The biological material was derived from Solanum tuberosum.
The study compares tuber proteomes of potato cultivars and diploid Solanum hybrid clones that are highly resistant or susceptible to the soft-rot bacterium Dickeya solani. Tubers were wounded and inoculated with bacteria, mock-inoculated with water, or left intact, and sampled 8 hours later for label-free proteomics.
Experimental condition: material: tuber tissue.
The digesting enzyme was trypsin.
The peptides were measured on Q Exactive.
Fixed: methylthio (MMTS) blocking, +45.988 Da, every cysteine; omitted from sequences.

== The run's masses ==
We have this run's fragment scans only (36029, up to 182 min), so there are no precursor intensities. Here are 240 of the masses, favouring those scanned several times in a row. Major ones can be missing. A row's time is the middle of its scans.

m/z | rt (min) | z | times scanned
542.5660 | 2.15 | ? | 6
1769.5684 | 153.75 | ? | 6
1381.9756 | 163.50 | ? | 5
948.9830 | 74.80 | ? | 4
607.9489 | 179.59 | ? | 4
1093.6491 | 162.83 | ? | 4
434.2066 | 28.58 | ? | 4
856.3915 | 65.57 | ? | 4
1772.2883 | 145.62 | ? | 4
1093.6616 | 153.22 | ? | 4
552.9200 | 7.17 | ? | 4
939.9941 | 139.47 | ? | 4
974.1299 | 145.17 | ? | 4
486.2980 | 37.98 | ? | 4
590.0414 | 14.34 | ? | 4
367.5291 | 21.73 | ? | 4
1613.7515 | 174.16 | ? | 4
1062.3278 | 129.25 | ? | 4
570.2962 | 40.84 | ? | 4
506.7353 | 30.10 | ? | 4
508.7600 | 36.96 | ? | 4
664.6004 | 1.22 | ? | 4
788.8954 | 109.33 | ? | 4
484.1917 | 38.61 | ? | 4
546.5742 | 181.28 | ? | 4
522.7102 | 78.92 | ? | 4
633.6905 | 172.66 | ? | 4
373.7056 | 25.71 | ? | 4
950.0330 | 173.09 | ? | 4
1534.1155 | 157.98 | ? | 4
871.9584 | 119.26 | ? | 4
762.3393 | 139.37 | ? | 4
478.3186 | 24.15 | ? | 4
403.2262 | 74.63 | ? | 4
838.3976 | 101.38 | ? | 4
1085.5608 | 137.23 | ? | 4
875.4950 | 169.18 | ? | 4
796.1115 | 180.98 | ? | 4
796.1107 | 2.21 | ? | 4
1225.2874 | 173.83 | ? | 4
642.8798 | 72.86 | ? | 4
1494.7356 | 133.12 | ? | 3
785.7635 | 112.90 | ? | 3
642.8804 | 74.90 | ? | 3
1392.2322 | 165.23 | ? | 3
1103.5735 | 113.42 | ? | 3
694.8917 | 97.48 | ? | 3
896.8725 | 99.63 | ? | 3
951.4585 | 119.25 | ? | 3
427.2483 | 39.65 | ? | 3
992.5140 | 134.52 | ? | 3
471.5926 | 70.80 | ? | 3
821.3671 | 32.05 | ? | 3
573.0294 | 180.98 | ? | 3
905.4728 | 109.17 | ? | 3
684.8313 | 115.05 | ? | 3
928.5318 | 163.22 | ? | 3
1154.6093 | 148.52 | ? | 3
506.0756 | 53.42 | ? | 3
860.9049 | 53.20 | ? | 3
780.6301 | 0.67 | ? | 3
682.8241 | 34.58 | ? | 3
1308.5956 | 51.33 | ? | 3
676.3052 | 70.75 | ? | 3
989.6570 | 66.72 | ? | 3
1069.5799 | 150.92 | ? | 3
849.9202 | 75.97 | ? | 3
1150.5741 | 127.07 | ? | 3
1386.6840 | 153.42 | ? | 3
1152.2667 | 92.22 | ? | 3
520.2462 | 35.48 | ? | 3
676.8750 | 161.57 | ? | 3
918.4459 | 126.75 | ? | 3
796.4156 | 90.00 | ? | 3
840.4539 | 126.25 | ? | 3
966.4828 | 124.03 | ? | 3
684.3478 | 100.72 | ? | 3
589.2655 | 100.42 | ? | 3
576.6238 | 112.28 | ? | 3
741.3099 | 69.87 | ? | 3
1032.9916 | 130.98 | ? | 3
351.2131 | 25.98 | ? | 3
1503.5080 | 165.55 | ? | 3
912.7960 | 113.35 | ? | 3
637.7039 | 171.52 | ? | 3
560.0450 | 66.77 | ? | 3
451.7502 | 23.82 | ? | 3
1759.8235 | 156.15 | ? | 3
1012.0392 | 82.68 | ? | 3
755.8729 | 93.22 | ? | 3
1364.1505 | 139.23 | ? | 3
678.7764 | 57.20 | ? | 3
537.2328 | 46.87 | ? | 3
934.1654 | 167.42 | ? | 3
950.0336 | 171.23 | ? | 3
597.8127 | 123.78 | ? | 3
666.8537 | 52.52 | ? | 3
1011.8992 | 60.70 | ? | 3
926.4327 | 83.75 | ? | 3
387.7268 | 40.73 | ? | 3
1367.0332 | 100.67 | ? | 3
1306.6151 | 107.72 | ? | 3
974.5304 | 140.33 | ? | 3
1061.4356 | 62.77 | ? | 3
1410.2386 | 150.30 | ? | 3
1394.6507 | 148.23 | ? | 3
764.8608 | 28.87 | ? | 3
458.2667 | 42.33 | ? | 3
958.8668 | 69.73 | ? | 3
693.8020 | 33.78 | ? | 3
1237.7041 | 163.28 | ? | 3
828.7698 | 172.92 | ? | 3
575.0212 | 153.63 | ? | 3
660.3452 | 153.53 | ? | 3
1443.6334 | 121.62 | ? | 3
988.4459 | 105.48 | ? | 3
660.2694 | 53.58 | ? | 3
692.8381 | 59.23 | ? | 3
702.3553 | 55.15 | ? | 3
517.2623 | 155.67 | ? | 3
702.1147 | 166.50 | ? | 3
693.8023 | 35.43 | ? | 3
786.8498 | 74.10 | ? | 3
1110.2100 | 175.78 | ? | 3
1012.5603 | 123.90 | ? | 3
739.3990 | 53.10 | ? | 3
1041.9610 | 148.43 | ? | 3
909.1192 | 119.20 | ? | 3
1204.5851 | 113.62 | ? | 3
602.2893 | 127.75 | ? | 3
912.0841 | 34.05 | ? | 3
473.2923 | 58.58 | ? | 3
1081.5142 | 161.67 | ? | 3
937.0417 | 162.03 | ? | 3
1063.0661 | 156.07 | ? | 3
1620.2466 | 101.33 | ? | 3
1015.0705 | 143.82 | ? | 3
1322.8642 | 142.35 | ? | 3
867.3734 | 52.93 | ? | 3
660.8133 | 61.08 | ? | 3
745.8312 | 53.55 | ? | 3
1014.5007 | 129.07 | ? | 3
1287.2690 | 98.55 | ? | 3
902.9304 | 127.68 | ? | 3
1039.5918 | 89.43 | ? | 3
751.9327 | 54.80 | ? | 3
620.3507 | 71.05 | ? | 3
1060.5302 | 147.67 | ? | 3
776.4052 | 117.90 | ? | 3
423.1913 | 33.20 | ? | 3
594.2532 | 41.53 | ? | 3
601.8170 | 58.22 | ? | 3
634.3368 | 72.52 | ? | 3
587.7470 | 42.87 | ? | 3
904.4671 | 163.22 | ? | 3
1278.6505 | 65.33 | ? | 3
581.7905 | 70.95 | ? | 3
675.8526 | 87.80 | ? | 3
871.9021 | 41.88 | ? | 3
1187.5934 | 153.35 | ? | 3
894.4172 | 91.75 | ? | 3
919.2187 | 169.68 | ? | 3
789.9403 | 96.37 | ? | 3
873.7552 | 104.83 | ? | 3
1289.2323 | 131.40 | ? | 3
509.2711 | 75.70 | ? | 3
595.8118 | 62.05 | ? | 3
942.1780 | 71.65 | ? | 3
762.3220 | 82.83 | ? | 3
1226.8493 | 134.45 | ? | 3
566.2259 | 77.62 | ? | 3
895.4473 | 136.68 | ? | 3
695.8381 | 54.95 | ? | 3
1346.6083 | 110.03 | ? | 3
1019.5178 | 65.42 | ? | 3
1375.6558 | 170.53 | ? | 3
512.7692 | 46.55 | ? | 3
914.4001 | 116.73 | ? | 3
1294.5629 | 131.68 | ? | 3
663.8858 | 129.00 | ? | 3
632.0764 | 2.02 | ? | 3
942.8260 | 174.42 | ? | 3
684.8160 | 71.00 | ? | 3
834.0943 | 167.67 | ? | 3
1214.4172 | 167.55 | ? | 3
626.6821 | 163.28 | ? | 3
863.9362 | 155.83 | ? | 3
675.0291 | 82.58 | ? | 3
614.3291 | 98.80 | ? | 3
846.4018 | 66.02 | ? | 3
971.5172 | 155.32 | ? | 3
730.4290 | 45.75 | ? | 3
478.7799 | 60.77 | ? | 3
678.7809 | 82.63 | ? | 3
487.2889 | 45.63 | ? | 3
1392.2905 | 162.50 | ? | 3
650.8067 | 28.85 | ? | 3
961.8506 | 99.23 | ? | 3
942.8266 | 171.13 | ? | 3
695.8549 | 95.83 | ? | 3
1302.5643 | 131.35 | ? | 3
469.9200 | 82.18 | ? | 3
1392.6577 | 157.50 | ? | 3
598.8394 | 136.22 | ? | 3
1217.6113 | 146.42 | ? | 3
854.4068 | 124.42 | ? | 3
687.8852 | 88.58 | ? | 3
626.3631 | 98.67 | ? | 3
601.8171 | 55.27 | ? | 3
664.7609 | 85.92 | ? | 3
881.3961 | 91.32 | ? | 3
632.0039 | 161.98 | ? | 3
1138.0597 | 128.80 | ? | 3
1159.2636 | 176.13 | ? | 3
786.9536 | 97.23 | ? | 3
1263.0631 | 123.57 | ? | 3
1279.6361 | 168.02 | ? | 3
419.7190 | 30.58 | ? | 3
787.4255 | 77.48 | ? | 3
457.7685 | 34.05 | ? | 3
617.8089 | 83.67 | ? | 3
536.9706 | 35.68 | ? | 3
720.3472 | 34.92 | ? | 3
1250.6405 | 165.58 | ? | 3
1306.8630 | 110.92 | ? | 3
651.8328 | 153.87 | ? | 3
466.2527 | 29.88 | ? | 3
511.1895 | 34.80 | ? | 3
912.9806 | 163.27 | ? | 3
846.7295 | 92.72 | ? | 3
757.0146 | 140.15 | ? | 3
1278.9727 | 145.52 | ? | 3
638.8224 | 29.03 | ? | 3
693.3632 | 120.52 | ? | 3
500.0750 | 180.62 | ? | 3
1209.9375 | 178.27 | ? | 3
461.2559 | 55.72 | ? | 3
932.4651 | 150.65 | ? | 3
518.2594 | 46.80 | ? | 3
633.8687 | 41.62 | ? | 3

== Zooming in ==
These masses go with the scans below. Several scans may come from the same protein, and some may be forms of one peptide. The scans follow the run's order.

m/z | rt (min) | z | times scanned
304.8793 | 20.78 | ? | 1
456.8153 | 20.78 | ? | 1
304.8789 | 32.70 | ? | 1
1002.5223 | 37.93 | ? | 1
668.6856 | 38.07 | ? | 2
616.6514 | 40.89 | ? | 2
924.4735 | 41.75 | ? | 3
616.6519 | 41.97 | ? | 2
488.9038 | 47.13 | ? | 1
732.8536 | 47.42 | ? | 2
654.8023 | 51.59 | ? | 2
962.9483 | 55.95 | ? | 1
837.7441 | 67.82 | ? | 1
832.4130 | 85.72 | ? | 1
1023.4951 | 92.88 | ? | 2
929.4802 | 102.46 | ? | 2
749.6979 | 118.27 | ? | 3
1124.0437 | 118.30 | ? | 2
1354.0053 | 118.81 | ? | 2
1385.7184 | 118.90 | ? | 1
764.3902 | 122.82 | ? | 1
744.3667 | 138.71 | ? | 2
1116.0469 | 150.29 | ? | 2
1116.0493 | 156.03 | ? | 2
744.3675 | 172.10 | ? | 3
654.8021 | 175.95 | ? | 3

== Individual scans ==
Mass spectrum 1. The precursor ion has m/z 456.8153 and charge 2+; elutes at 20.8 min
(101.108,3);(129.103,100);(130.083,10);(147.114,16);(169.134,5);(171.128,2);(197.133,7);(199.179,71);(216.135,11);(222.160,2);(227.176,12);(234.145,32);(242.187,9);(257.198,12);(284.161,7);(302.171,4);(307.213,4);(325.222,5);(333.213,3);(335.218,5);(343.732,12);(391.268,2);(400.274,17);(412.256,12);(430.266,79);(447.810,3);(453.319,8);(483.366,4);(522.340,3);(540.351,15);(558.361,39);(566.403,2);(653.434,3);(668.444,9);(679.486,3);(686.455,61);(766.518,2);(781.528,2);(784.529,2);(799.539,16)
Leading candidate: LLKKPVSK [near certain, 99%]
Source protein: Patatin group A-2 (Q2MY59) (or a close relative)
Ions assigned: y1-H2O+ at 129.10; y4+ at 430.27; a2+ at 199.18; y6+ at 686.46; y5+ at 558.36; y2+ at 234.15; y7++ at 400.27; y1+ at 147.11; y7+ at 799.54; y5-H2O+ at 540.35; b2+ at 227.18; y6++ at 343.73; y4-H2O+ at 412.26; KK internal at 257.20; y2-H2O+ at 216.14; y6-H2O+ at 668.44; b4++ at 242.19; KKPV internal at 453.32; PVS internal at 284.16; KPV internal at 325.22; y6-NH3++ at 335.22; b4+ at 483.37; p-H2O++ at 447.81; y3+ at 333.21; b6+ at 679.49; imm(K) at 101.11; y7-H2O+ at 781.53; y7-H2O++ at 391.27; b7+ at 766.52

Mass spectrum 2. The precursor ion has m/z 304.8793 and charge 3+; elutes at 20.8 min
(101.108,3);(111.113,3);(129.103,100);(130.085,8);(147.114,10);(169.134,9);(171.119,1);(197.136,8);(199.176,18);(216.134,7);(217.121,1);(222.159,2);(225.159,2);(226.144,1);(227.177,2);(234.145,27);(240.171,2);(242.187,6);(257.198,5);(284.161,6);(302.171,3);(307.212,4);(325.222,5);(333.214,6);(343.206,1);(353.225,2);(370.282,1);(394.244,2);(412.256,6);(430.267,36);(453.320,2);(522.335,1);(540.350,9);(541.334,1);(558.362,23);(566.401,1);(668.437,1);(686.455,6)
Same neutral mass as scan 1, in a different charge state and at about the same time. Recurring here: scan 1's b2+, b4++, y1+, y2+, y3+, y4+, y5+ and y6+.
Leading candidate: LLKKPVSK [near certain, 99%]
Source protein: Patatin group A-2 (Q2MY59) (or a close relative)
Ions assigned: y1-H2O+ at 129.10; y4+ at 430.27; y2+ at 234.15; y5+ at 558.36; y1+ at 147.11; b3-H2O++ at 169.13; y5-H2O+ at 540.35; y1-NH3+ at 130.09; y2-H2O+ at 216.13; PVS internal at 284.16; y6+ at 686.46; y4-H2O+ at 412.26; y3+ at 333.21; b4++ at 242.19; KK internal at 257.20; KPV internal at 325.22; imm(K) at 101.11; KKPV internal at 453.32; b2+ at 227.18; y2-NH3+ at 217.12; LKK internal at 370.28; y5-NH3+ at 541.33

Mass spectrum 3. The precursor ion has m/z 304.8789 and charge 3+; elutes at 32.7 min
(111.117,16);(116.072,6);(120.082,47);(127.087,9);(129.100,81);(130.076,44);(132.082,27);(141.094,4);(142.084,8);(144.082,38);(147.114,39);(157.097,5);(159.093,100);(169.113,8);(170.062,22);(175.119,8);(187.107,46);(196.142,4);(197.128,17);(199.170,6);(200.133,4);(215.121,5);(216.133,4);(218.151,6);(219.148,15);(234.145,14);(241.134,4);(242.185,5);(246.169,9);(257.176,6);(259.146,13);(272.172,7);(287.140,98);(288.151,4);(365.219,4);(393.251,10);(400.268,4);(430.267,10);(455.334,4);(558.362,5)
The same neutral mass as scan 1, in a different charge state, but 12 min later. Recurring here: scan 1's b4++, y1+, y2+, y4+, y5+ and y7++.
Leading candidate: LLKKPVSK [very likely, 90%]
Source protein: Patatin group A-2 (Q2MY59) (or a close relative)
Ions assigned: y1+ at 147.11; y2+ at 234.15; y4+ at 430.27; y5+ at 558.36; b4++ at 242.19; y7++ at 400.27; y2-H2O+ at 216.13

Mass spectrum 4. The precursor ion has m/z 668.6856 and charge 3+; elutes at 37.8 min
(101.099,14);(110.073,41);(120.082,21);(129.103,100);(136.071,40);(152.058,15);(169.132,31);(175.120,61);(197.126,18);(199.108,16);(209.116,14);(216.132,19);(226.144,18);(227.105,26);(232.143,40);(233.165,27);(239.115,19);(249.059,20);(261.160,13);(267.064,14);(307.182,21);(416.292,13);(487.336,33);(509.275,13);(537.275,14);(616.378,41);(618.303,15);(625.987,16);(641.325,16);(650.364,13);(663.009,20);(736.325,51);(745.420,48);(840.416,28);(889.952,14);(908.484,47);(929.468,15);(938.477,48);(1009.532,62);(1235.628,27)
Leading candidate: KPVSKDNPETYEEALKR [near certain, 99%]
Source protein: Patatin group A-2 (Q2MY59) (or a close relative)
Ions assigned: y8+ at 1009.53; y1+ at 175.12; y6+ at 745.42; y16++ at 938.48; y7+ at 908.48; y5+ at 616.38; y4+ at 487.34; y14++ at 840.42; y10+ at 1235.63; p-NH3+++ at 663.01; SK internal at 216.13; y16+++ at 625.99; PVSKDN internal at 641.33; y16-H2O++ at 929.47; y15++ at 889.95

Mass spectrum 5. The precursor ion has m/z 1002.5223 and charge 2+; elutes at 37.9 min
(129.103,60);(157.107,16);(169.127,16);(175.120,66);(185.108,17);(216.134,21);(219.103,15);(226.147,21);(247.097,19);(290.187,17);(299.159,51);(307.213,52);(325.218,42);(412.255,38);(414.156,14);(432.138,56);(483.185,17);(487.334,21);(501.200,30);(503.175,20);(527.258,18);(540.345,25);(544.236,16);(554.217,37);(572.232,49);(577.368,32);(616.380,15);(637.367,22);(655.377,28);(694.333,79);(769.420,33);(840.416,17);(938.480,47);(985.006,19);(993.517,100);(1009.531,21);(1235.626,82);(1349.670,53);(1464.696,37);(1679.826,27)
Same neutral mass as scan 4, in a different charge state and at about the same time. Shared peaks include that scan's y1+, y4+, y5+, y8+, y10+, y14++ and y16++.
Leading candidate: KPVSKDNPETYEEALKR [near certain, 99%]
Source protein: Patatin group A-2 (Q2MY59) (or a close relative)
Ions assigned: p-H2O++ at 993.52; y10+ at 1235.63; y1+ at 175.12; y11+ at 1349.67; b3-H2O+ at 307.21; y16++ at 938.48; b4+ at 412.26; y12+ at 1464.70; b7+ at 769.42; b6+ at 655.38; y14+ at 1679.83; b5+ at 540.35; b6-H2O+ at 637.37; y4+ at 487.33; y8+ at 1009.53; SK internal at 216.13; y14++ at 840.42; y1-H2O+ at 157.11; y5+ at 616.38

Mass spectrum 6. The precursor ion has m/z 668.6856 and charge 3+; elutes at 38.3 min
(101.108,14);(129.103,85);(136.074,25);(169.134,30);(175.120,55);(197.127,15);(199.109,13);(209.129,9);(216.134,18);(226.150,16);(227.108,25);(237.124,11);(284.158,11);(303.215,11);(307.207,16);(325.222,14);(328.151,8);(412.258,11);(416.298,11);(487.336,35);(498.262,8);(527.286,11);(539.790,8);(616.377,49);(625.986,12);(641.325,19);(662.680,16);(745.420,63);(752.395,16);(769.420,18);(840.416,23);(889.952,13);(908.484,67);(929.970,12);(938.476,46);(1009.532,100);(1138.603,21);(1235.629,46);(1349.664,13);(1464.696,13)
The same precursor as scan 4. Recurring here: that scan's y6+, y7+, y8+, y10+, y14++, y15++, y16++ and y16+++.
Leading candidate: KPVSKDNPETYEEALKR [near certain, 99%]
Source protein: Patatin group A-2 (Q2MY59) (or a close relative)
Ions assigned: y8+ at 1009.53; y7+ at 908.48; y6+ at 745.42; y1+ at 175.12; y5+ at 616.38; y10+ at 1235.63; y16++ at 938.48; y4+ at 487.34; PV-CO internal at 169.13; imm(Y) at 136.07; y14++ at 840.42; PVSKDN internal at 641.33; SK internal at 216.13; b7+ at 769.42; p-H2O+++ at 662.68; b7-NH3+ at 752.40; PV internal at 197.13; a1+ at 101.11; b3+ at 325.22; y12+ at 1464.70; y15++ at 889.95; y11+ at 1349.66; y16-NH3++ at 929.97; y16+++ at 625.99; y3+ at 416.30; PVSKD internal at 527.29; y2+ at 303.22; b4+ at 412.26; b2-NH3+ at 209.13; PET internal at 328.15; b9++ at 498.26

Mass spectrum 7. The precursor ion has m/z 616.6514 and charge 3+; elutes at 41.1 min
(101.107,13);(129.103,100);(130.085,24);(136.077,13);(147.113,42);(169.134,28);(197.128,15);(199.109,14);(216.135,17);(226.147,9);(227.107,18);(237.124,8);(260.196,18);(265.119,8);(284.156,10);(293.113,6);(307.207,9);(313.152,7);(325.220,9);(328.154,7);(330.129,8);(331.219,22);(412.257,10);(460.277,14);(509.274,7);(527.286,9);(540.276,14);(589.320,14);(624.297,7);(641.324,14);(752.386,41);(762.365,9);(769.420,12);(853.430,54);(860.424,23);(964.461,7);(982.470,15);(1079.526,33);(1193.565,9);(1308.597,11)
Against scan 5, the neutral mass is about 156.10 Da lighter. Shared peaks include that scan's b4+ and b7+. Moved by the same mass: scan 5's y5+ to 460.28 (y4+ here), y8+ to 853.43 (y7+ here), y10+ to 1079.53 (y9+ here), y11+ to 1193.57 (y10+ here), y12+ to 1308.60 (y11+ here).
Leading candidate: KPVSKDNPETYEEALK [near certain, 99%]
Source protein: Patatin group A-2 (Q2MY59) (or a close relative)
Ions assigned: y1-H2O+ at 129.10; y7+ at 853.43; y1+ at 147.11; y6+ at 752.39; y9+ at 1079.53; PV-CO internal at 169.13; y1-NH3+ at 130.09; y15++ at 860.42; y2+ at 260.20; SK internal at 216.14; PV internal at 197.13; y8+ at 982.47; y4+ at 460.28; y5+ at 589.32; PVSKDN internal at 641.32; imm(Y) at 136.08; a1+ at 101.11; b7+ at 769.42; y11+ at 1308.60; b4+ at 412.26; b3+ at 325.22; y13++ at 762.37; y10+ at 1193.57; PVSKD internal at 527.29; EEA internal at 330.13; TY-CO internal at 237.12; TY internal at 265.12; y8-H2O+ at 964.46; YE internal at 293.11

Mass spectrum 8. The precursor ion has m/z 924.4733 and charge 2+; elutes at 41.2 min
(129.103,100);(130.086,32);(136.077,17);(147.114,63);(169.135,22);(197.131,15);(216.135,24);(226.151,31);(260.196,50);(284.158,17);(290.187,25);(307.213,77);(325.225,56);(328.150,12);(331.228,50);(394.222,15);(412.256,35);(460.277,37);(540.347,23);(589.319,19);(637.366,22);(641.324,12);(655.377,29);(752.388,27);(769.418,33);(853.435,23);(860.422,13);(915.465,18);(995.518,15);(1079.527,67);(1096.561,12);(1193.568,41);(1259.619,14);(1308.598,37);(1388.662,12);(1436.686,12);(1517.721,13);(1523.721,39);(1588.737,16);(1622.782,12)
Same neutral mass as scan 7, in a different charge state and at about the same time. Recurring here: scan 7's y4+, y5+, y6+, y7+, y9+, y10+, y11+ and y15++.
Leading candidate: KPVSKDNPETYEEALK [near certain, 99%]
Source protein: Patatin group A-2 (Q2MY59) (or a close relative)
Ions assigned: y1-H2O+ at 129.10; b3-H2O+ at 307.21; y9+ at 1079.53; y1+ at 147.11; b3+ at 325.23; y2+ at 260.20; y3+ at 331.23; y10+ at 1193.57; y13+ at 1523.72; y11+ at 1308.60; y4+ at 460.28; b4+ at 412.26; b7+ at 769.42; y1-NH3+ at 130.09; b2+ at 226.15; b6+ at 655.38; y6+ at 752.39; SK internal at 216.14; b5+ at 540.35; y7+ at 853.44; b6-H2O+ at 637.37; y5+ at 589.32; p-H2O++ at 915.47; PVS internal at 284.16; imm(Y) at 136.08; b14+ at 1588.74; b9+ at 995.52; b11+ at 1259.62; y15++ at 860.42; b13+ at 1517.72; b10+ at 1096.56; PVSKDN internal at 641.32; b12+ at 1388.66; PET internal at 328.15; y14+ at 1622.78; y12+ at 1436.69

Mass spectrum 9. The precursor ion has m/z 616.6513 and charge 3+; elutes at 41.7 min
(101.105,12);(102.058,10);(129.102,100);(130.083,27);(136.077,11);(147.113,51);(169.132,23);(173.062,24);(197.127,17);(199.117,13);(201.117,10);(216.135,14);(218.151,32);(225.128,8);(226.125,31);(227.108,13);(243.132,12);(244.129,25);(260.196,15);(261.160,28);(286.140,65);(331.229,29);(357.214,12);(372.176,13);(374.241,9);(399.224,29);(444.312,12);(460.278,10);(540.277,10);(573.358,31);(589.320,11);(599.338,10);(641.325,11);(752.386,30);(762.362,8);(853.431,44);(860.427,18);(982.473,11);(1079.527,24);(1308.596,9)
Same neutral mass as scan 8, in a different charge state and at about the same time. Recurring here: scan 8's y2+, y4+, y5+, y6+, y7+, y9+, y11+ and y15++.
Leading candidate: KPVSKDNPETYEEALK [near certain, 99%]
Source protein: Patatin group A-2 (Q2MY59) (or a close relative)
Ions assigned: y1-H2O+ at 129.10; y1+ at 147.11; y7+ at 853.43; y6+ at 752.39; y9+ at 1079.53; y15++ at 860.43; y2+ at 260.20; y5+ at 589.32; imm(Y) at 136.08; y8+ at 982.47; PVSKDN internal at 641.33; b10-NH3++ at 540.28; y4+ at 460.28; y11+ at 1308.60; y13++ at 762.36

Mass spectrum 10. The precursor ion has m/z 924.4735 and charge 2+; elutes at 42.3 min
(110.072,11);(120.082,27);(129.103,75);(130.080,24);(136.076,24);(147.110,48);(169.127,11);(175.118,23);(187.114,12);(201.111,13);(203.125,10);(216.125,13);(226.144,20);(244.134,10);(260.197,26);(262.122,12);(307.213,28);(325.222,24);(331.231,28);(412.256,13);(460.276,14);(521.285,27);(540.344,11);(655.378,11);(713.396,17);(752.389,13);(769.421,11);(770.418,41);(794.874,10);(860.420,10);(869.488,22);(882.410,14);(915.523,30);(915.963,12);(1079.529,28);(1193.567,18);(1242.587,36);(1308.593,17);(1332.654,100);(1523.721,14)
The same neutral mass as scan 7, in a different charge state. Recurring here: scan 7's y1+, y2+, y4+, y6+, y9+, y10+, y11+ and y15++.
Leading candidate: KPVSKDNPETYEEALK [near certain, 99%]
Source protein: Patatin group A-2 (Q2MY59) (or a close relative)
Ions assigned: y1-H2O+ at 129.10; y1+ at 147.11; b11-NH3+ at 1242.59; y9+ at 1079.53; b3-H2O+ at 307.21; y3+ at 331.23; y2+ at 260.20; imm(Y) at 136.08; b3+ at 325.22; y10+ at 1193.57; y11+ at 1308.59; y13+ at 1523.72; y4+ at 460.28; y6+ at 752.39; b4+ at 412.26; p-NH3++ at 915.96; b6+ at 655.38; b5+ at 540.34; b7+ at 769.42; b14++ at 794.87; y15++ at 860.42

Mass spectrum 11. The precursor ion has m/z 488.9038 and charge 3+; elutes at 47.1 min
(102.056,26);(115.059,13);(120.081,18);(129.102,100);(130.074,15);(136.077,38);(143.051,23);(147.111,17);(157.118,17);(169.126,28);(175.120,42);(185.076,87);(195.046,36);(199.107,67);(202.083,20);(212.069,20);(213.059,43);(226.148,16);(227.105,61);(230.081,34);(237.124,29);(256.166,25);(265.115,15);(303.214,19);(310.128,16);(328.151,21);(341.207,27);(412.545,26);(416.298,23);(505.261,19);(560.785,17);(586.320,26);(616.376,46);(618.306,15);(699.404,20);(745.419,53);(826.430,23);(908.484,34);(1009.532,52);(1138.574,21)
Against scan 5, this peptide measures about 539.34 Da lighter. Shared peaks include scan 5's y1+, y5+ and y8+. Moved by the same mass: scan 5's b7+ to 230.08 (b2+ here).
Leading candidate: DNPETYEEALKR [near certain, 99%]
Source protein: Patatin group A-2 (Q2MY59) (or a close relative)
Ions assigned: y6+ at 745.42; y8+ at 1009.53; y5+ at 616.38; y1+ at 175.12; imm(Y) at 136.08; b2+ at 230.08; y7+ at 908.48; y10+++ at 412.55; imm(E) at 102.06; y3+ at 416.30; y9+ at 1138.57; PET internal at 328.15; a2+ at 202.08; b2-H2O+ at 212.07; y2+ at 303.21; y9-H2O++ at 560.79

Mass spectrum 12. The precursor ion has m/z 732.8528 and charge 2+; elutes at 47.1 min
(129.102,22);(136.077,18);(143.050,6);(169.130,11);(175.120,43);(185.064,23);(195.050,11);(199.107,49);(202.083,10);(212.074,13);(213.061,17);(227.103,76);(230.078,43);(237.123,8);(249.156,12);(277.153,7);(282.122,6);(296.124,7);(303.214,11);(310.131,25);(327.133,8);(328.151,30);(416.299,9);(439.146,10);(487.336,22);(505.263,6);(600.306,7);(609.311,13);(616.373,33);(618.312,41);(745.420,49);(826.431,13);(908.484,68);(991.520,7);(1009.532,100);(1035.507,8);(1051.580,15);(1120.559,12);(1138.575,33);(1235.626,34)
The same neutral mass as scan 11, at another charge and at about the same time. Shared peaks include that scan's y1+, y2+, y3+, y5+, y6+, y7+, y8+ and y9+.
Leading candidate: DNPETYEEALKR [near certain, 99%]
Source protein: Patatin group A-2 (Q2MY59) (or a close relative)
Ions assigned: y8+ at 1009.53; PE internal at 227.10; y7+ at 908.48; PE-CO internal at 199.11; y6+ at 745.42; b2+ at 230.08; y1+ at 175.12; y10++ at 618.31; y10+ at 1235.63; y5+ at 616.37; y9+ at 1138.58; PET internal at 328.15; y4+ at 487.34; imm(Y) at 136.08; y10-H2O++ at 609.31; y9-H2O+ at 1120.56; y2+ at 303.21; b4-NH3+ at 439.15; a2+ at 202.08; y3+ at 416.30; b3+ at 327.13; y8-H2O+ at 991.52

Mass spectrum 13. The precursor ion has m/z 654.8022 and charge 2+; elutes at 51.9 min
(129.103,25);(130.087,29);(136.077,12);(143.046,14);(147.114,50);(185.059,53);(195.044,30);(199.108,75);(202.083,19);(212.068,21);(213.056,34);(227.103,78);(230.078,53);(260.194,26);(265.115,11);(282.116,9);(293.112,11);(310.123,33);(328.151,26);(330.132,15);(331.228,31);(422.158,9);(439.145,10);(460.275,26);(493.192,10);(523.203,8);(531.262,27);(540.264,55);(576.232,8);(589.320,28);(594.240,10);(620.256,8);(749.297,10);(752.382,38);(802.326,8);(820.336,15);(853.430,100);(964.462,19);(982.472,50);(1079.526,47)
Relative to scan 11, this peptide measures about 156.10 Da lighter. The peaks in common include that scan's b2+. Moved by the same mass: scan 11's y2+ to 147.11 (y1+ here), y3+ to 260.19 (y2+ here), y5+ to 460.28 (y4+ here), y6+ to 589.32 (y5+ here), y7+ to 752.38 (y6+ here).
Leading candidate: DNPETYEEALK [near certain, 99%]
Source protein: Patatin group A-2 (Q2MY59) (or a close relative)
Ions assigned: y7+ at 853.43; PE internal at 227.10; PE-CO internal at 199.11; y9++ at 540.26; b2+ at 230.08; y1+ at 147.11; y8+ at 982.47; y9+ at 1079.53; y6+ at 752.38; y3+ at 331.23; y1-NH3+ at 130.09; y5+ at 589.32; y9-H2O++ at 531.26; PET internal at 328.15; y4+ at 460.28; y2+ at 260.19; y1-H2O+ at 129.10; b2-H2O+ at 212.07; a2+ at 202.08; y8-H2O+ at 964.46; imm(Y) at 136.08; YE internal at 293.11; b4-NH3+ at 439.15; YEEA internal at 493.19; PETYEE internal at 749.30; YEE internal at 422.16; PETYE internal at 620.26; ETYE internal at 523.20

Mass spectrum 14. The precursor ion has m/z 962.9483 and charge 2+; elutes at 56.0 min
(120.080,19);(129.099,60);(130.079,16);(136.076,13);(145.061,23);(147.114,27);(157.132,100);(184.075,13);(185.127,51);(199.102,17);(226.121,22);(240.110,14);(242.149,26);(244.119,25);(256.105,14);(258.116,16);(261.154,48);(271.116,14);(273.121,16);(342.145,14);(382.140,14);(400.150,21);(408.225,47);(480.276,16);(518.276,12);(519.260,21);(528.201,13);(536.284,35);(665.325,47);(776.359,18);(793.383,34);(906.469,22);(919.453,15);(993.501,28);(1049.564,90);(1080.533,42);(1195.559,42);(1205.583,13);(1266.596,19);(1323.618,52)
Leading candidate: AIGSGSEGADSSLQEQFNK [near certain, 99%]
Source protein: Proteasome subunit alpha type (KY290_035197, A0ABQ7U6E7)
Ions assigned: a2+ at 157.13; y12+ at 1323.62; b2+ at 185.13; y2+ at 261.15; y3+ at 408.23; y5+ at 665.33; y10+ at 1195.56; y9+ at 1080.53; y4+ at 536.28; y6+ at 793.38; y8+ at 993.50; y1+ at 147.11; b3+ at 242.15; GS internal at 145.06; y7+ at 906.47; y4-NH3+ at 519.26; y11+ at 1266.60; imm(F) at 120.08; y6-NH3+ at 776.36; y4-H2O+ at 518.28

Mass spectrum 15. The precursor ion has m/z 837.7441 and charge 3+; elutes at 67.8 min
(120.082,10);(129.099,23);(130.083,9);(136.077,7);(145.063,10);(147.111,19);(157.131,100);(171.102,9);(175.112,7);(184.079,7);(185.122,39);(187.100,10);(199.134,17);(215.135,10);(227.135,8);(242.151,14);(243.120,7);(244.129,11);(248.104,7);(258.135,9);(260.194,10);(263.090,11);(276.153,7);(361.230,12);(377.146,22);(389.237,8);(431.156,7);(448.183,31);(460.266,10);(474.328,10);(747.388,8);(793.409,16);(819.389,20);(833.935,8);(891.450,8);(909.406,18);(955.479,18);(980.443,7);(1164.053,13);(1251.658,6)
Leading candidate: AIGSGSEGADSSLQEQYNKDLTLK [very likely, 90%]
Source protein: a variant or close relative of Proteasome subunit alpha type (KY290_035197, A0ABQ7U6E7)
Ions assigned: a2+ at 157.13; y1+ at 147.11; y17++ at 955.48; b3+ at 242.15; y22++ at 1164.05; y2+ at 260.19; y4+ at 474.33; y14++ at 833.94; y15++ at 891.45; imm(Y) at 136.08; y10+ at 1251.66

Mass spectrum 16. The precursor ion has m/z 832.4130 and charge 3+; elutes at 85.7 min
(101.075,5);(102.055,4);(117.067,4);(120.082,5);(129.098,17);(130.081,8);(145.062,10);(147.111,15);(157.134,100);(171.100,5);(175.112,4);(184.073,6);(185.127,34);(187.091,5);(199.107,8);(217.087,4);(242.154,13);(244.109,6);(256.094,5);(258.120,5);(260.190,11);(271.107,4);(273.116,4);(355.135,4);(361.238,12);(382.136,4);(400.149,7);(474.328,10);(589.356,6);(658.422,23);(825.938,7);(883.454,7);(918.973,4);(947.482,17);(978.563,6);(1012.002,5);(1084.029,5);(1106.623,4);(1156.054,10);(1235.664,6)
Relative to scan 14, this peptide measures about 570.34 Da heavier. The peaks in common include scan 14's b2+ and y1+. Shifted by that mass: scan 14's y3+ to 978.56 (y8+ here), y4+ to 1106.62 (y9+ here), y5+ to 1235.66 (y10+ here).
Leading candidate: AIGSGSEGADSSLQEQFNKDLTLK [near certain, 99%]
Source protein: Proteasome subunit alpha type (KY290_035197, A0ABQ7U6E7)
Ions assigned: a2+ at 157.13; b2+ at 185.13; y17++ at 947.48; y1+ at 147.11; y22++ at 1156.05; y4+ at 474.33; GS internal at 145.06; y15++ at 883.45; y14++ at 825.94; y5+ at 589.36; y10+ at 1235.66; y8+ at 978.56; y20++ at 1084.03; imm(F) at 120.08; y18++ at 1012.00; y9+ at 1106.62; imm(E) at 102.06; y16++ at 918.97; GS-CO internal at 117.07

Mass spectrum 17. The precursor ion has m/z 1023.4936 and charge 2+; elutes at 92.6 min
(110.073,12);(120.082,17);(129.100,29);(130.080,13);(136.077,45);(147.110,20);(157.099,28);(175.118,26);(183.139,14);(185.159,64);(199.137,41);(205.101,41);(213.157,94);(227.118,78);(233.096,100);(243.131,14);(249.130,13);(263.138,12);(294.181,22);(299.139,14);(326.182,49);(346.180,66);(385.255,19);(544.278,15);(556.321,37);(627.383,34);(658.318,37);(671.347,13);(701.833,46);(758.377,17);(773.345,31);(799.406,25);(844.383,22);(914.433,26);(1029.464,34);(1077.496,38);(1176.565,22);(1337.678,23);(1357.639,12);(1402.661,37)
Leading candidate: TMLLETGGTIGQADNSYFK [near certain, 99%]
Source protein: Aspartic protease inhibitor 9 (P58521)
Ions assigned: b2+ at 233.10; b3+ at 346.18; imm(Y) at 136.08; a2+ at 205.10; y5+ at 658.32; y9+ at 1029.46; y6+ at 773.35; y2+ at 294.18; y7+ at 844.38; y1+ at 147.11; imm(F) at 120.08; y4+ at 544.28; b6-H2O+ at 671.35; y13+ at 1357.64

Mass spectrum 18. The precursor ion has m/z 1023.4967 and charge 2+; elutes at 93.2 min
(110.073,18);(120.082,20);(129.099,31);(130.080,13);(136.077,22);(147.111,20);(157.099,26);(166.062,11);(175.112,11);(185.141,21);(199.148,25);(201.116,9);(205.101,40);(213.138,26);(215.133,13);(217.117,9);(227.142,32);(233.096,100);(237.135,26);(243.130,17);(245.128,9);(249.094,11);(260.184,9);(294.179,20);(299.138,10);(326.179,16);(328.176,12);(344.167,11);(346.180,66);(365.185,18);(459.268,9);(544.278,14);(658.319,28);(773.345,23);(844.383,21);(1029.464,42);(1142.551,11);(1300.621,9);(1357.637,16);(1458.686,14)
The same precursor as scan 17. The peaks in common include scan 17's y1+, y2+, y4+, y5+, y6+, y7+, y9+ and y13+.
Leading candidate: TMLLETGGTIGQADNSYFK [near certain, 99%]
Source protein: Aspartic protease inhibitor 9 (P58521)
Ions assigned: b2+ at 233.10; b3+ at 346.18; y9+ at 1029.46; a2+ at 205.10; y5+ at 658.32; y6+ at 773.35; imm(Y) at 136.08; y7+ at 844.38; y1+ at 147.11; imm(F) at 120.08; y2+ at 294.18; y13+ at 1357.64; y14+ at 1458.69; y4+ at 544.28; y10+ at 1142.55; b4+ at 459.27; y12+ at 1300.62

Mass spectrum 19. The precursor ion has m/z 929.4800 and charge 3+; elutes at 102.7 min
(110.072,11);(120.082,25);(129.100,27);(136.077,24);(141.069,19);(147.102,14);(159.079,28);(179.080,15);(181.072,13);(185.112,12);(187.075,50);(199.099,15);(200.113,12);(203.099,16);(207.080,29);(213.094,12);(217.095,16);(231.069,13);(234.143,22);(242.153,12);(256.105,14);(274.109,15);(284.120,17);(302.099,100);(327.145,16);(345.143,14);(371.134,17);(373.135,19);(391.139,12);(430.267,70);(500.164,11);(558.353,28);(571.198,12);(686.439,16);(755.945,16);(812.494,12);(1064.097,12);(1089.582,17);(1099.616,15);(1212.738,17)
Leading candidate: ADDASEANM[Oxidation]ELLAQVGENLLKKPVSK [very likely, 90%]
Source protein: Patatin group A-2 (Q2MY59) (or a close relative)
Ions assigned: b3+ at 302.10; y4+ at 430.27; b2+ at 187.08; a2+ at 159.08; y2+ at 234.14; b4+ at 373.14; y11+ at 1212.74; y14++ at 755.95; y20++ at 1099.62; a4+ at 345.14; y15++ at 812.49; b6-H2O+ at 571.20; y19++ at 1064.10

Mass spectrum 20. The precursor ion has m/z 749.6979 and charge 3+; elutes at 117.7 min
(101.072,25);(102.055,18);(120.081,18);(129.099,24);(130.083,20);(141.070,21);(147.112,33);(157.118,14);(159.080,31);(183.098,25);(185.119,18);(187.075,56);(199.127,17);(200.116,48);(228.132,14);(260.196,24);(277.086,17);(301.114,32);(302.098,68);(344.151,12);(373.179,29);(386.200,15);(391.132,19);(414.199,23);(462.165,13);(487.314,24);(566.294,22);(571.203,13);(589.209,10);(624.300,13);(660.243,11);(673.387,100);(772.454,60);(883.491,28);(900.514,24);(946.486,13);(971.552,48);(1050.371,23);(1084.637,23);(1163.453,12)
Leading candidate: ADDASEANM[Oxidation]ELLAQVGENLLK [near certain, 99%]
Source protein: Patatin group A-2 (Q2MY59) (or a close relative)
Ions assigned: y6+ at 673.39; b3+ at 302.10; y7+ at 772.45; y9+ at 971.55; y1+ at 147.11; GEN internal at 301.11; y8-NH3+ at 883.49; imm(Q) at 101.07; y8+ at 900.51; y2+ at 260.20; b10+ at 1050.37; QVGE internal at 414.20; y10+ at 1084.64; imm(E) at 102.06; M[Oxidation]E internal at 277.09; QV internal at 228.13; EANM[Oxidation] internal at 462.17; b6-H2O+ at 571.20; b11+ at 1163.45; b7+ at 660.24; b6+ at 589.21

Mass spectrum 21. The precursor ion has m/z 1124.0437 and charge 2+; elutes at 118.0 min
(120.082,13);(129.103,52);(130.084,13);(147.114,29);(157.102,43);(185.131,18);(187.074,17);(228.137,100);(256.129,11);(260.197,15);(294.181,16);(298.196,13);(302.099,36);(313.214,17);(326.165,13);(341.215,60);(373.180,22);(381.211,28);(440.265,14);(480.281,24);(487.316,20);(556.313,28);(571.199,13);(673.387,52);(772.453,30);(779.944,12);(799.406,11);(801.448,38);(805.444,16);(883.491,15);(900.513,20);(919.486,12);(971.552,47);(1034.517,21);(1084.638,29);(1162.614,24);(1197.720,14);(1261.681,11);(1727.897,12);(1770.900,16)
The same neutral mass as scan 20, in a different charge state and at about the same time. Recurring here: that scan's b3+, y1+, y2+, y6+, y7+, y8+, y9+ and y10+.
Leading candidate: ADDASEANM[Oxidation]ELLAQVGENLLK [near certain, 99%]
Source protein: Patatin group A-2 (Q2MY59) (or a close relative)
Ions assigned: y6+ at 673.39; y1-H2O+ at 129.10; y9+ at 971.55; b3+ at 302.10; y7+ at 772.45; y10+ at 1084.64; y1+ at 147.11; y8+ at 900.51; b2+ at 187.07; y16-NH3+ at 1770.90; y8-NH3+ at 883.49; y2+ at 260.20; y11+ at 1197.72; b6-H2O+ at 571.20; y1-NH3+ at 130.08

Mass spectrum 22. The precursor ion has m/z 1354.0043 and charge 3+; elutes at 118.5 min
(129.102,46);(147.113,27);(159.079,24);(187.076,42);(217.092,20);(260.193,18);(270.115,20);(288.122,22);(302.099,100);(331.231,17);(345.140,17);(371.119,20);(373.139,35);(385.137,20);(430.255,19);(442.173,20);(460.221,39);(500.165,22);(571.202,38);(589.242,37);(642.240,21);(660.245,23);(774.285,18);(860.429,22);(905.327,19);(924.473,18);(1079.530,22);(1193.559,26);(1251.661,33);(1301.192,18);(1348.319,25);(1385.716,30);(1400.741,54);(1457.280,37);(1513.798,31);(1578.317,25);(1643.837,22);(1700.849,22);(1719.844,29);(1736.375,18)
Relative to scan 10, this peptide measures about 2212.06 Da heavier. Shared peaks include scan 10's y1+, y2+, y3+, y9+, y10+ and y15++.
Leading candidate: ADDASEANMELLAQVGENLLKKPVSKDNPETYEEALK [near certain, 99%]
Source protein: Patatin group A-2 (Q2MY59) (or a close relative)
Ions assigned: b3+ at 302.10; y25++ at 1400.74; y1-H2O+ at 129.10; b6-H2O+ at 571.20; y26++ at 1457.28; b4+ at 373.14; y22++ at 1251.66; y27++ at 1513.80; y15+ at 1719.84; y1+ at 147.11; y10+ at 1193.56; p-NH3+++ at 1348.32; y28++ at 1578.32; a2+ at 159.08; b7+ at 660.25; y9+ at 1079.53; y29++ at 1643.84; y15++ at 860.43; b7-H2O+ at 642.24; b9+ at 905.33; y16++ at 924.47; y2+ at 260.19; b32++ at 1736.38; y23++ at 1301.19; b8+ at 774.29; y3+ at 331.23; a4+ at 345.14

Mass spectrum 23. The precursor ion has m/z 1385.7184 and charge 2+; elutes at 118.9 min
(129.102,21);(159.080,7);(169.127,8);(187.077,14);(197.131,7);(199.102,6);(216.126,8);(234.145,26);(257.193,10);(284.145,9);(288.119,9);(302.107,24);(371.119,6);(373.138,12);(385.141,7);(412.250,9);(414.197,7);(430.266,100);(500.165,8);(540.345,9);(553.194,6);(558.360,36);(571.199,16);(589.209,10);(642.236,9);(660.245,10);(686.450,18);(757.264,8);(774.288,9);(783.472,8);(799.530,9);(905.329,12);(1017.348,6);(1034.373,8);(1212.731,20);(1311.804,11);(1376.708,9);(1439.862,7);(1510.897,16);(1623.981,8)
Relative to scan 19, this peptide measures about 16.00 Da lighter. Recurring here: scan 19's b4+, y2+, y4+ and y11+.
Leading candidate: ADDASEANMELLAQVGENLLKKPVSK [near certain, 99%]
Source protein: Patatin group A-2 (Q2MY59) (or a close relative)
Ions assigned: y4+ at 430.27; y5+ at 558.36; y2+ at 234.15; y1-H2O+ at 129.10; y11+ at 1212.73; y6+ at 686.45; y14+ at 1510.90; b6-H2O+ at 571.20; b9+ at 905.33; b4+ at 373.14; y12+ at 1311.80; b6+ at 589.21; b7+ at 660.25; y5-H2O+ at 540.35; p-H2O++ at 1376.71; y4-H2O+ at 412.25; y7+ at 799.53; ASE internal at 288.12; b7-H2O+ at 642.24; b8+ at 774.29; y15+ at 1623.98; b10+ at 1034.37; b8-NH3+ at 757.26; y13+ at 1439.86; QVGE internal at 414.20; b10-NH3+ at 1017.35

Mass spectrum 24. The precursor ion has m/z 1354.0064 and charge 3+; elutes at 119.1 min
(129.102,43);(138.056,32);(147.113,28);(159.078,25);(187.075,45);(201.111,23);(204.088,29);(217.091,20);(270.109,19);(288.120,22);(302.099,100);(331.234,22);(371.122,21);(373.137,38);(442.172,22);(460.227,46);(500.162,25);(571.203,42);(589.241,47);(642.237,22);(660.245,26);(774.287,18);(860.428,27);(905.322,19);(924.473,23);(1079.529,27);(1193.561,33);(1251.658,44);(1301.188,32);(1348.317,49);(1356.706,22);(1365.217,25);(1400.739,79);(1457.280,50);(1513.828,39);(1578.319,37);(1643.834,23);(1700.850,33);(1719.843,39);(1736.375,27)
The same precursor as scan 22. Recurring here: scan 22's y16++, y22++, y23++, y25++, y26++, y27++, y28++ and y29++.
Leading candidate: ADDASEANMELLAQVGENLLKKPVSKDNPETYEEALK [near certain, 99%]
Source protein: Patatin group A-2 (Q2MY59) (or a close relative)
Ions assigned: b3+ at 302.10; y25++ at 1400.74; y26++ at 1457.28; p-NH3+++ at 1348.32; b2+ at 187.08; y22++ at 1251.66; y1-H2O+ at 129.10; b6-H2O+ at 571.20; y27++ at 1513.83; y15+ at 1719.84; b4+ at 373.14; y28++ at 1578.32; y10+ at 1193.56; y23++ at 1301.19; y1+ at 147.11; y15++ at 860.43; y9+ at 1079.53; b32++ at 1736.38; b7+ at 660.25; a2+ at 159.08; y24++ at 1365.22; y16++ at 924.47; y29++ at 1643.83; ASE internal at 288.12; b7-H2O+ at 642.24; y24-NH3++ at 1356.71; y3+ at 331.23; b9+ at 905.32; ASE-H2O internal at 270.11; b8+ at 774.29

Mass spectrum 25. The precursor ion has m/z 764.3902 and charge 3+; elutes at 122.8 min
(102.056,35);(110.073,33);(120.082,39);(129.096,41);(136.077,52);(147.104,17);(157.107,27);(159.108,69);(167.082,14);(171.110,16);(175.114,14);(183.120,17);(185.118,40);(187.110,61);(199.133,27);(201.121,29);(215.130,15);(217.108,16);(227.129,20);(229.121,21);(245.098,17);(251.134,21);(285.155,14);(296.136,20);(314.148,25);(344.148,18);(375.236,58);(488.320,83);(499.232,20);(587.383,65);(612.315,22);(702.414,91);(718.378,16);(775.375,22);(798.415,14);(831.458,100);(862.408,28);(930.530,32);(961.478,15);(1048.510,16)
Leading candidate: VSPTYHLYSPSEVEDVISRL [near certain, 99%]
Source protein: Proteasome subunit alpha type (KY290_035197, A0ABQ7U6E7)
Ions assigned: y7+ at 831.46; y6+ at 702.41; y4+ at 488.32; y5+ at 587.38; b2+ at 187.11; y3+ at 375.24; imm(Y) at 136.08; imm(E) at 102.06; imm(H) at 110.07; y8+ at 930.53; IS internal at 201.12; PTYHL internal at 612.32; PTYHLY internal at 775.38; EV internal at 229.12; PTYH internal at 499.23; VED internal at 344.15; b9+ at 1048.51; b8+ at 961.48; b7+ at 798.42

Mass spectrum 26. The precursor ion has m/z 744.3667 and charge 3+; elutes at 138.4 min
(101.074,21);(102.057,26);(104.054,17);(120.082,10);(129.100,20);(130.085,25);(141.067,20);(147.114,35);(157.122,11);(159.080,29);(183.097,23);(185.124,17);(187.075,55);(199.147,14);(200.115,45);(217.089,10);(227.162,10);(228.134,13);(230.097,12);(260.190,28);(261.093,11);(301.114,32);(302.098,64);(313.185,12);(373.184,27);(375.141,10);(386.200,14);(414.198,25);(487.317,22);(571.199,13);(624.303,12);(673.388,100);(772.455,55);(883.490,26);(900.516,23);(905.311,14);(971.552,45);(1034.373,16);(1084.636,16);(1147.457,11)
Against scan 20, the neutral mass is about 15.99 Da lighter. Shared peaks include that scan's b3+, y1+, y6+, y7+, y8+, y9+ and y10+. Shifted by that mass: scan 20's b10+ to 1034.37, b11+ to 1147.46.
Leading candidate: ADDASEANMELLAQVGENLLK [near certain, 99%]
Source protein: Patatin group A-2 (Q2MY59) (or a close relative)
Ions assigned: y6+ at 673.39; b3+ at 302.10; y7+ at 772.46; y9+ at 971.55; y1+ at 147.11; GEN internal at 301.11; y8-NH3+ at 883.49; y1-NH3+ at 130.09; QVGE internal at 414.20; y8+ at 900.52; imm(M) at 104.05; y10+ at 1084.64; b10+ at 1034.37; QV internal at 228.13; b6-H2O+ at 571.20; LAQ internal at 313.19; b11+ at 1147.46

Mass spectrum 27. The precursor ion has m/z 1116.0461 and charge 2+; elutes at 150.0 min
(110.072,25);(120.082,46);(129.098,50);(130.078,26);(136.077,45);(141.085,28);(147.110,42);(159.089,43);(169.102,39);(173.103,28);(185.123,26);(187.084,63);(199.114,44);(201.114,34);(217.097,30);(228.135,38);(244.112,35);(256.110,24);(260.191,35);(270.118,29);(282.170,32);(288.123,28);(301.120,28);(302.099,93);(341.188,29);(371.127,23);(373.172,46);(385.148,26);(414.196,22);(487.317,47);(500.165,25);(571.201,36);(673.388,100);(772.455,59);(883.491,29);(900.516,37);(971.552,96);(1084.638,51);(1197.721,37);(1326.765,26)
The same neutral mass as scan 26, at another charge, but 12 min later. Shared peaks include that scan's b3+, y1+, y6+, y7+, y8+, y9+ and y10+.
Leading candidate: ADDASEANMELLAQVGENLLK [near certain, 99%]
Source protein: Patatin group A-2 (Q2MY59) (or a close relative)
Ions assigned: y6+ at 673.39; y9+ at 971.55; b3+ at 302.10; y7+ at 772.46; y10+ at 1084.64; y1+ at 147.11; QV internal at 228.14; y8+ at 900.52; y11+ at 1197.72; b6-H2O+ at 571.20; y8-NH3+ at 883.49; y12+ at 1326.77; QVGE internal at 414.20

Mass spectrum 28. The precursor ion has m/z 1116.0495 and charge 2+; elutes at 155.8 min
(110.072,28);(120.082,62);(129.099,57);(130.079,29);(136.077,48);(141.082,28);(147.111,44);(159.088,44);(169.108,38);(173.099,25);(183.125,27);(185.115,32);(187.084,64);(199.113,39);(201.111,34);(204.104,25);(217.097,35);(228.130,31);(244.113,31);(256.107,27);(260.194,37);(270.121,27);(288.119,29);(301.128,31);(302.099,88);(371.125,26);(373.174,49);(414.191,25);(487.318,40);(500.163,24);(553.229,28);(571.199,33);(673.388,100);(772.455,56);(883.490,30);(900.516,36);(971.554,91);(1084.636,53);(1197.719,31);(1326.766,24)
Same neutral mass as scan 26, in a different charge state, but 17 min later. Shared peaks include scan 26's b3+, y1+, y6+, y7+, y8+, y9+ and y10+.
Leading candidate: ADDASEANMELLAQVGENLLK [near certain, 99%]
Source protein: Patatin group A-2 (Q2MY59) (or a close relative)
Ions assigned: y6+ at 673.39; y9+ at 971.55; b3+ at 302.10; y7+ at 772.46; y10+ at 1084.64; y1+ at 147.11; y4+ at 487.32; y2+ at 260.19; y8+ at 900.52; b6-H2O+ at 571.20; y11+ at 1197.72; y8-NH3+ at 883.49; ASE internal at 288.12; y12+ at 1326.77

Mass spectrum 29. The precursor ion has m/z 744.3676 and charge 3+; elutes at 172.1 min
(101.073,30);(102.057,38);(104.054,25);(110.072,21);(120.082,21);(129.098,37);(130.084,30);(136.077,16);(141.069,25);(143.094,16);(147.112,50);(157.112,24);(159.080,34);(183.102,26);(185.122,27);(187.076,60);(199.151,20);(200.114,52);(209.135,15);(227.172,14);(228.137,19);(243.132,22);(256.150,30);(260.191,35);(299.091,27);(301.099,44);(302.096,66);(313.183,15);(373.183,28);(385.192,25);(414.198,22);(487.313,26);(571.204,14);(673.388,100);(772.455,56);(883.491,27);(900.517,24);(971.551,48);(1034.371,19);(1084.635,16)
Same precursor as scan 26, but 34 min later. Shared peaks include scan 26's b3+, b10+, y1+, y6+, y7+, y8+, y9+ and y10+.
Leading candidate: ADDASEANMELLAQVGENLLK [very likely, 90%]
Source protein: Patatin group A-2 (Q2MY59) (or a close relative)
Ions assigned: y6+ at 673.39; b3+ at 302.10; y7+ at 772.46; y1+ at 147.11; y9+ at 971.55; y1-NH3+ at 130.08; y8-NH3+ at 883.49; imm(M) at 104.05; y8+ at 900.52; QVGE internal at 414.20; b10+ at 1034.37; y10+ at 1084.64; b6-H2O+ at 571.20

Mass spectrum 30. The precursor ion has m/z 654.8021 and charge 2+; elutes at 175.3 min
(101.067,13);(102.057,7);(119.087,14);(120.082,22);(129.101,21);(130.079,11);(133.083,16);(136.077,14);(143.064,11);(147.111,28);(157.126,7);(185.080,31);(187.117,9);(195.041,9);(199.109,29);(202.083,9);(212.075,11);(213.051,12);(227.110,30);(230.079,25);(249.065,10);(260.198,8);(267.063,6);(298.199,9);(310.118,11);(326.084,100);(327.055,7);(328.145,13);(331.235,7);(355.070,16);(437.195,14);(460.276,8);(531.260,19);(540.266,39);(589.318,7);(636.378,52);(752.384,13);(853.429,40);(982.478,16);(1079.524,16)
The same precursor as scan 13, but 124 min later. Recurring here: scan 13's y3+, y4+, y5+, y6+, y7+, y8+, y9+ and y9++.
Leading candidate: DNPETYEEALK [near certain, 99%]
Source protein: Patatin group A-2 (Q2MY59) (or a close relative)
Ions assigned: y7+ at 853.43; y9++ at 540.27; y1+ at 147.11; b2+ at 230.08; y1-H2O+ at 129.10; y9-H2O++ at 531.26; y9+ at 1079.52; y8+ at 982.48; imm(Y) at 136.08; y6+ at 752.38; b2-NH3+ at 213.05; a2+ at 202.08; y2+ at 260.20; y4+ at 460.28; y5+ at 589.32; y3+ at 331.24

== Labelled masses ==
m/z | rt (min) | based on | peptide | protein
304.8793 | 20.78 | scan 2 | LLKKPVSK | Patatin group A-2 (Q2MY59) (or a close relative)
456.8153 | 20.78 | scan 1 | LLKKPVSK | Patatin group A-2 (Q2MY59) (or a close relative)
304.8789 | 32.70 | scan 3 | LLKKPVSK | Patatin group A-2 (Q2MY59) (or a close relative)
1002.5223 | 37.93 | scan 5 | KPVSKDNPETYEEALKR | Patatin group A-2 (Q2MY59) (or a close relative)
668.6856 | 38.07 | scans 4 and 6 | KPVSKDNPETYEEALKR | Patatin group A-2 (Q2MY59) (or a close relative)
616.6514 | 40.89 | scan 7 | KPVSKDNPETYEEALK | Patatin group A-2 (Q2MY59) (or a close relative)
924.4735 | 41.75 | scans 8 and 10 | KPVSKDNPETYEEALK | Patatin group A-2 (Q2MY59) (or a close relative)
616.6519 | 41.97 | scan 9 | KPVSKDNPETYEEALK | Patatin group A-2 (Q2MY59) (or a close relative)
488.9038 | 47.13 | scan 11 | DNPETYEEALKR | Patatin group A-2 (Q2MY59) (or a close relative)
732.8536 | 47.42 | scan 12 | DNPETYEEALKR | Patatin group A-2 (Q2MY59) (or a close relative)
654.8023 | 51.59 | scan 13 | DNPETYEEALK | Patatin group A-2 (Q2MY59) (or a close relative)
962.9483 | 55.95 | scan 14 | AIGSGSEGADSSLQEQFNK | Proteasome subunit alpha type (A0ABQ7U6E7)
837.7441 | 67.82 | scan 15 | AIGSGSEGADSSLQEQYNKDLTLK | a variant or close relative of Proteasome subunit alpha type (A0ABQ7U6E7)
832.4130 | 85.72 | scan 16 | AIGSGSEGADSSLQEQFNKDLTLK | Proteasome subunit alpha type (A0ABQ7U6E7)
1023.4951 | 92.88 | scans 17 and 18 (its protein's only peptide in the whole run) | TMLLETGGTIGQADNSYFK | Aspartic protease inhibitor 9 (P58521) (rests on one peptide)
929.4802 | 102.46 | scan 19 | ADDASEANM[Oxidation]ELLAQVGENLLKKPVSK | Patatin group A-2 (Q2MY59) (or a close relative)
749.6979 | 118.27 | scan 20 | ADDASEANM[Oxidation]ELLAQVGENLLK | Patatin group A-2 (Q2MY59) (or a close relative)
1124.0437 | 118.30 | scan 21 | ADDASEANM[Oxidation]ELLAQVGENLLK | Patatin group A-2 (Q2MY59) (or a close relative)
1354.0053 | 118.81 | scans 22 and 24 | ADDASEANMELLAQVGENLLKKPVSKDNPETYEEALK | Patatin group A-2 (Q2MY59) (or a close relative)
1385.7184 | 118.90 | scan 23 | ADDASEANMELLAQVGENLLKKPVSK | Patatin group A-2 (Q2MY59) (or a close relative)
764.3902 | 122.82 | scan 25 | VSPTYHLYSPSEVEDVISRL | Proteasome subunit alpha type (A0ABQ7U6E7)
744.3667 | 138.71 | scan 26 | ADDASEANMELLAQVGENLLK | Patatin group A-2 (Q2MY59) (or a close relative)
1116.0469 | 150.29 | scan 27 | ADDASEANMELLAQVGENLLK | Patatin group A-2 (Q2MY59) (or a close relative)
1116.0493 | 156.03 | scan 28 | ADDASEANMELLAQVGENLLK | Patatin group A-2 (Q2MY59) (or a close relative)
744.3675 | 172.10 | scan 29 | ADDASEANMELLAQVGENLLK | Patatin group A-2 (Q2MY59) (or a close relative)
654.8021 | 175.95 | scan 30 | DNPETYEEALK | Patatin group A-2 (Q2MY59) (or a close relative)

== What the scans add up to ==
- Scans 1, 2, 3, 4, 5, 6, 7, 8, 9, 10, 11, 12, 13, 19, 20, 21, 22, 23, 24, 26, 27, 28, 29 and 30: 8 peptides of Patatin group A-2 (Q2MY59). These scans cover residues 332-369 of its 387 residues. Each could also come from a close relative.
- Scans 14, 15, 16 and 25: 4 peptides of Proteasome subunit alpha type (KY290_035197, A0ABQ7U6E7) or of its close relatives.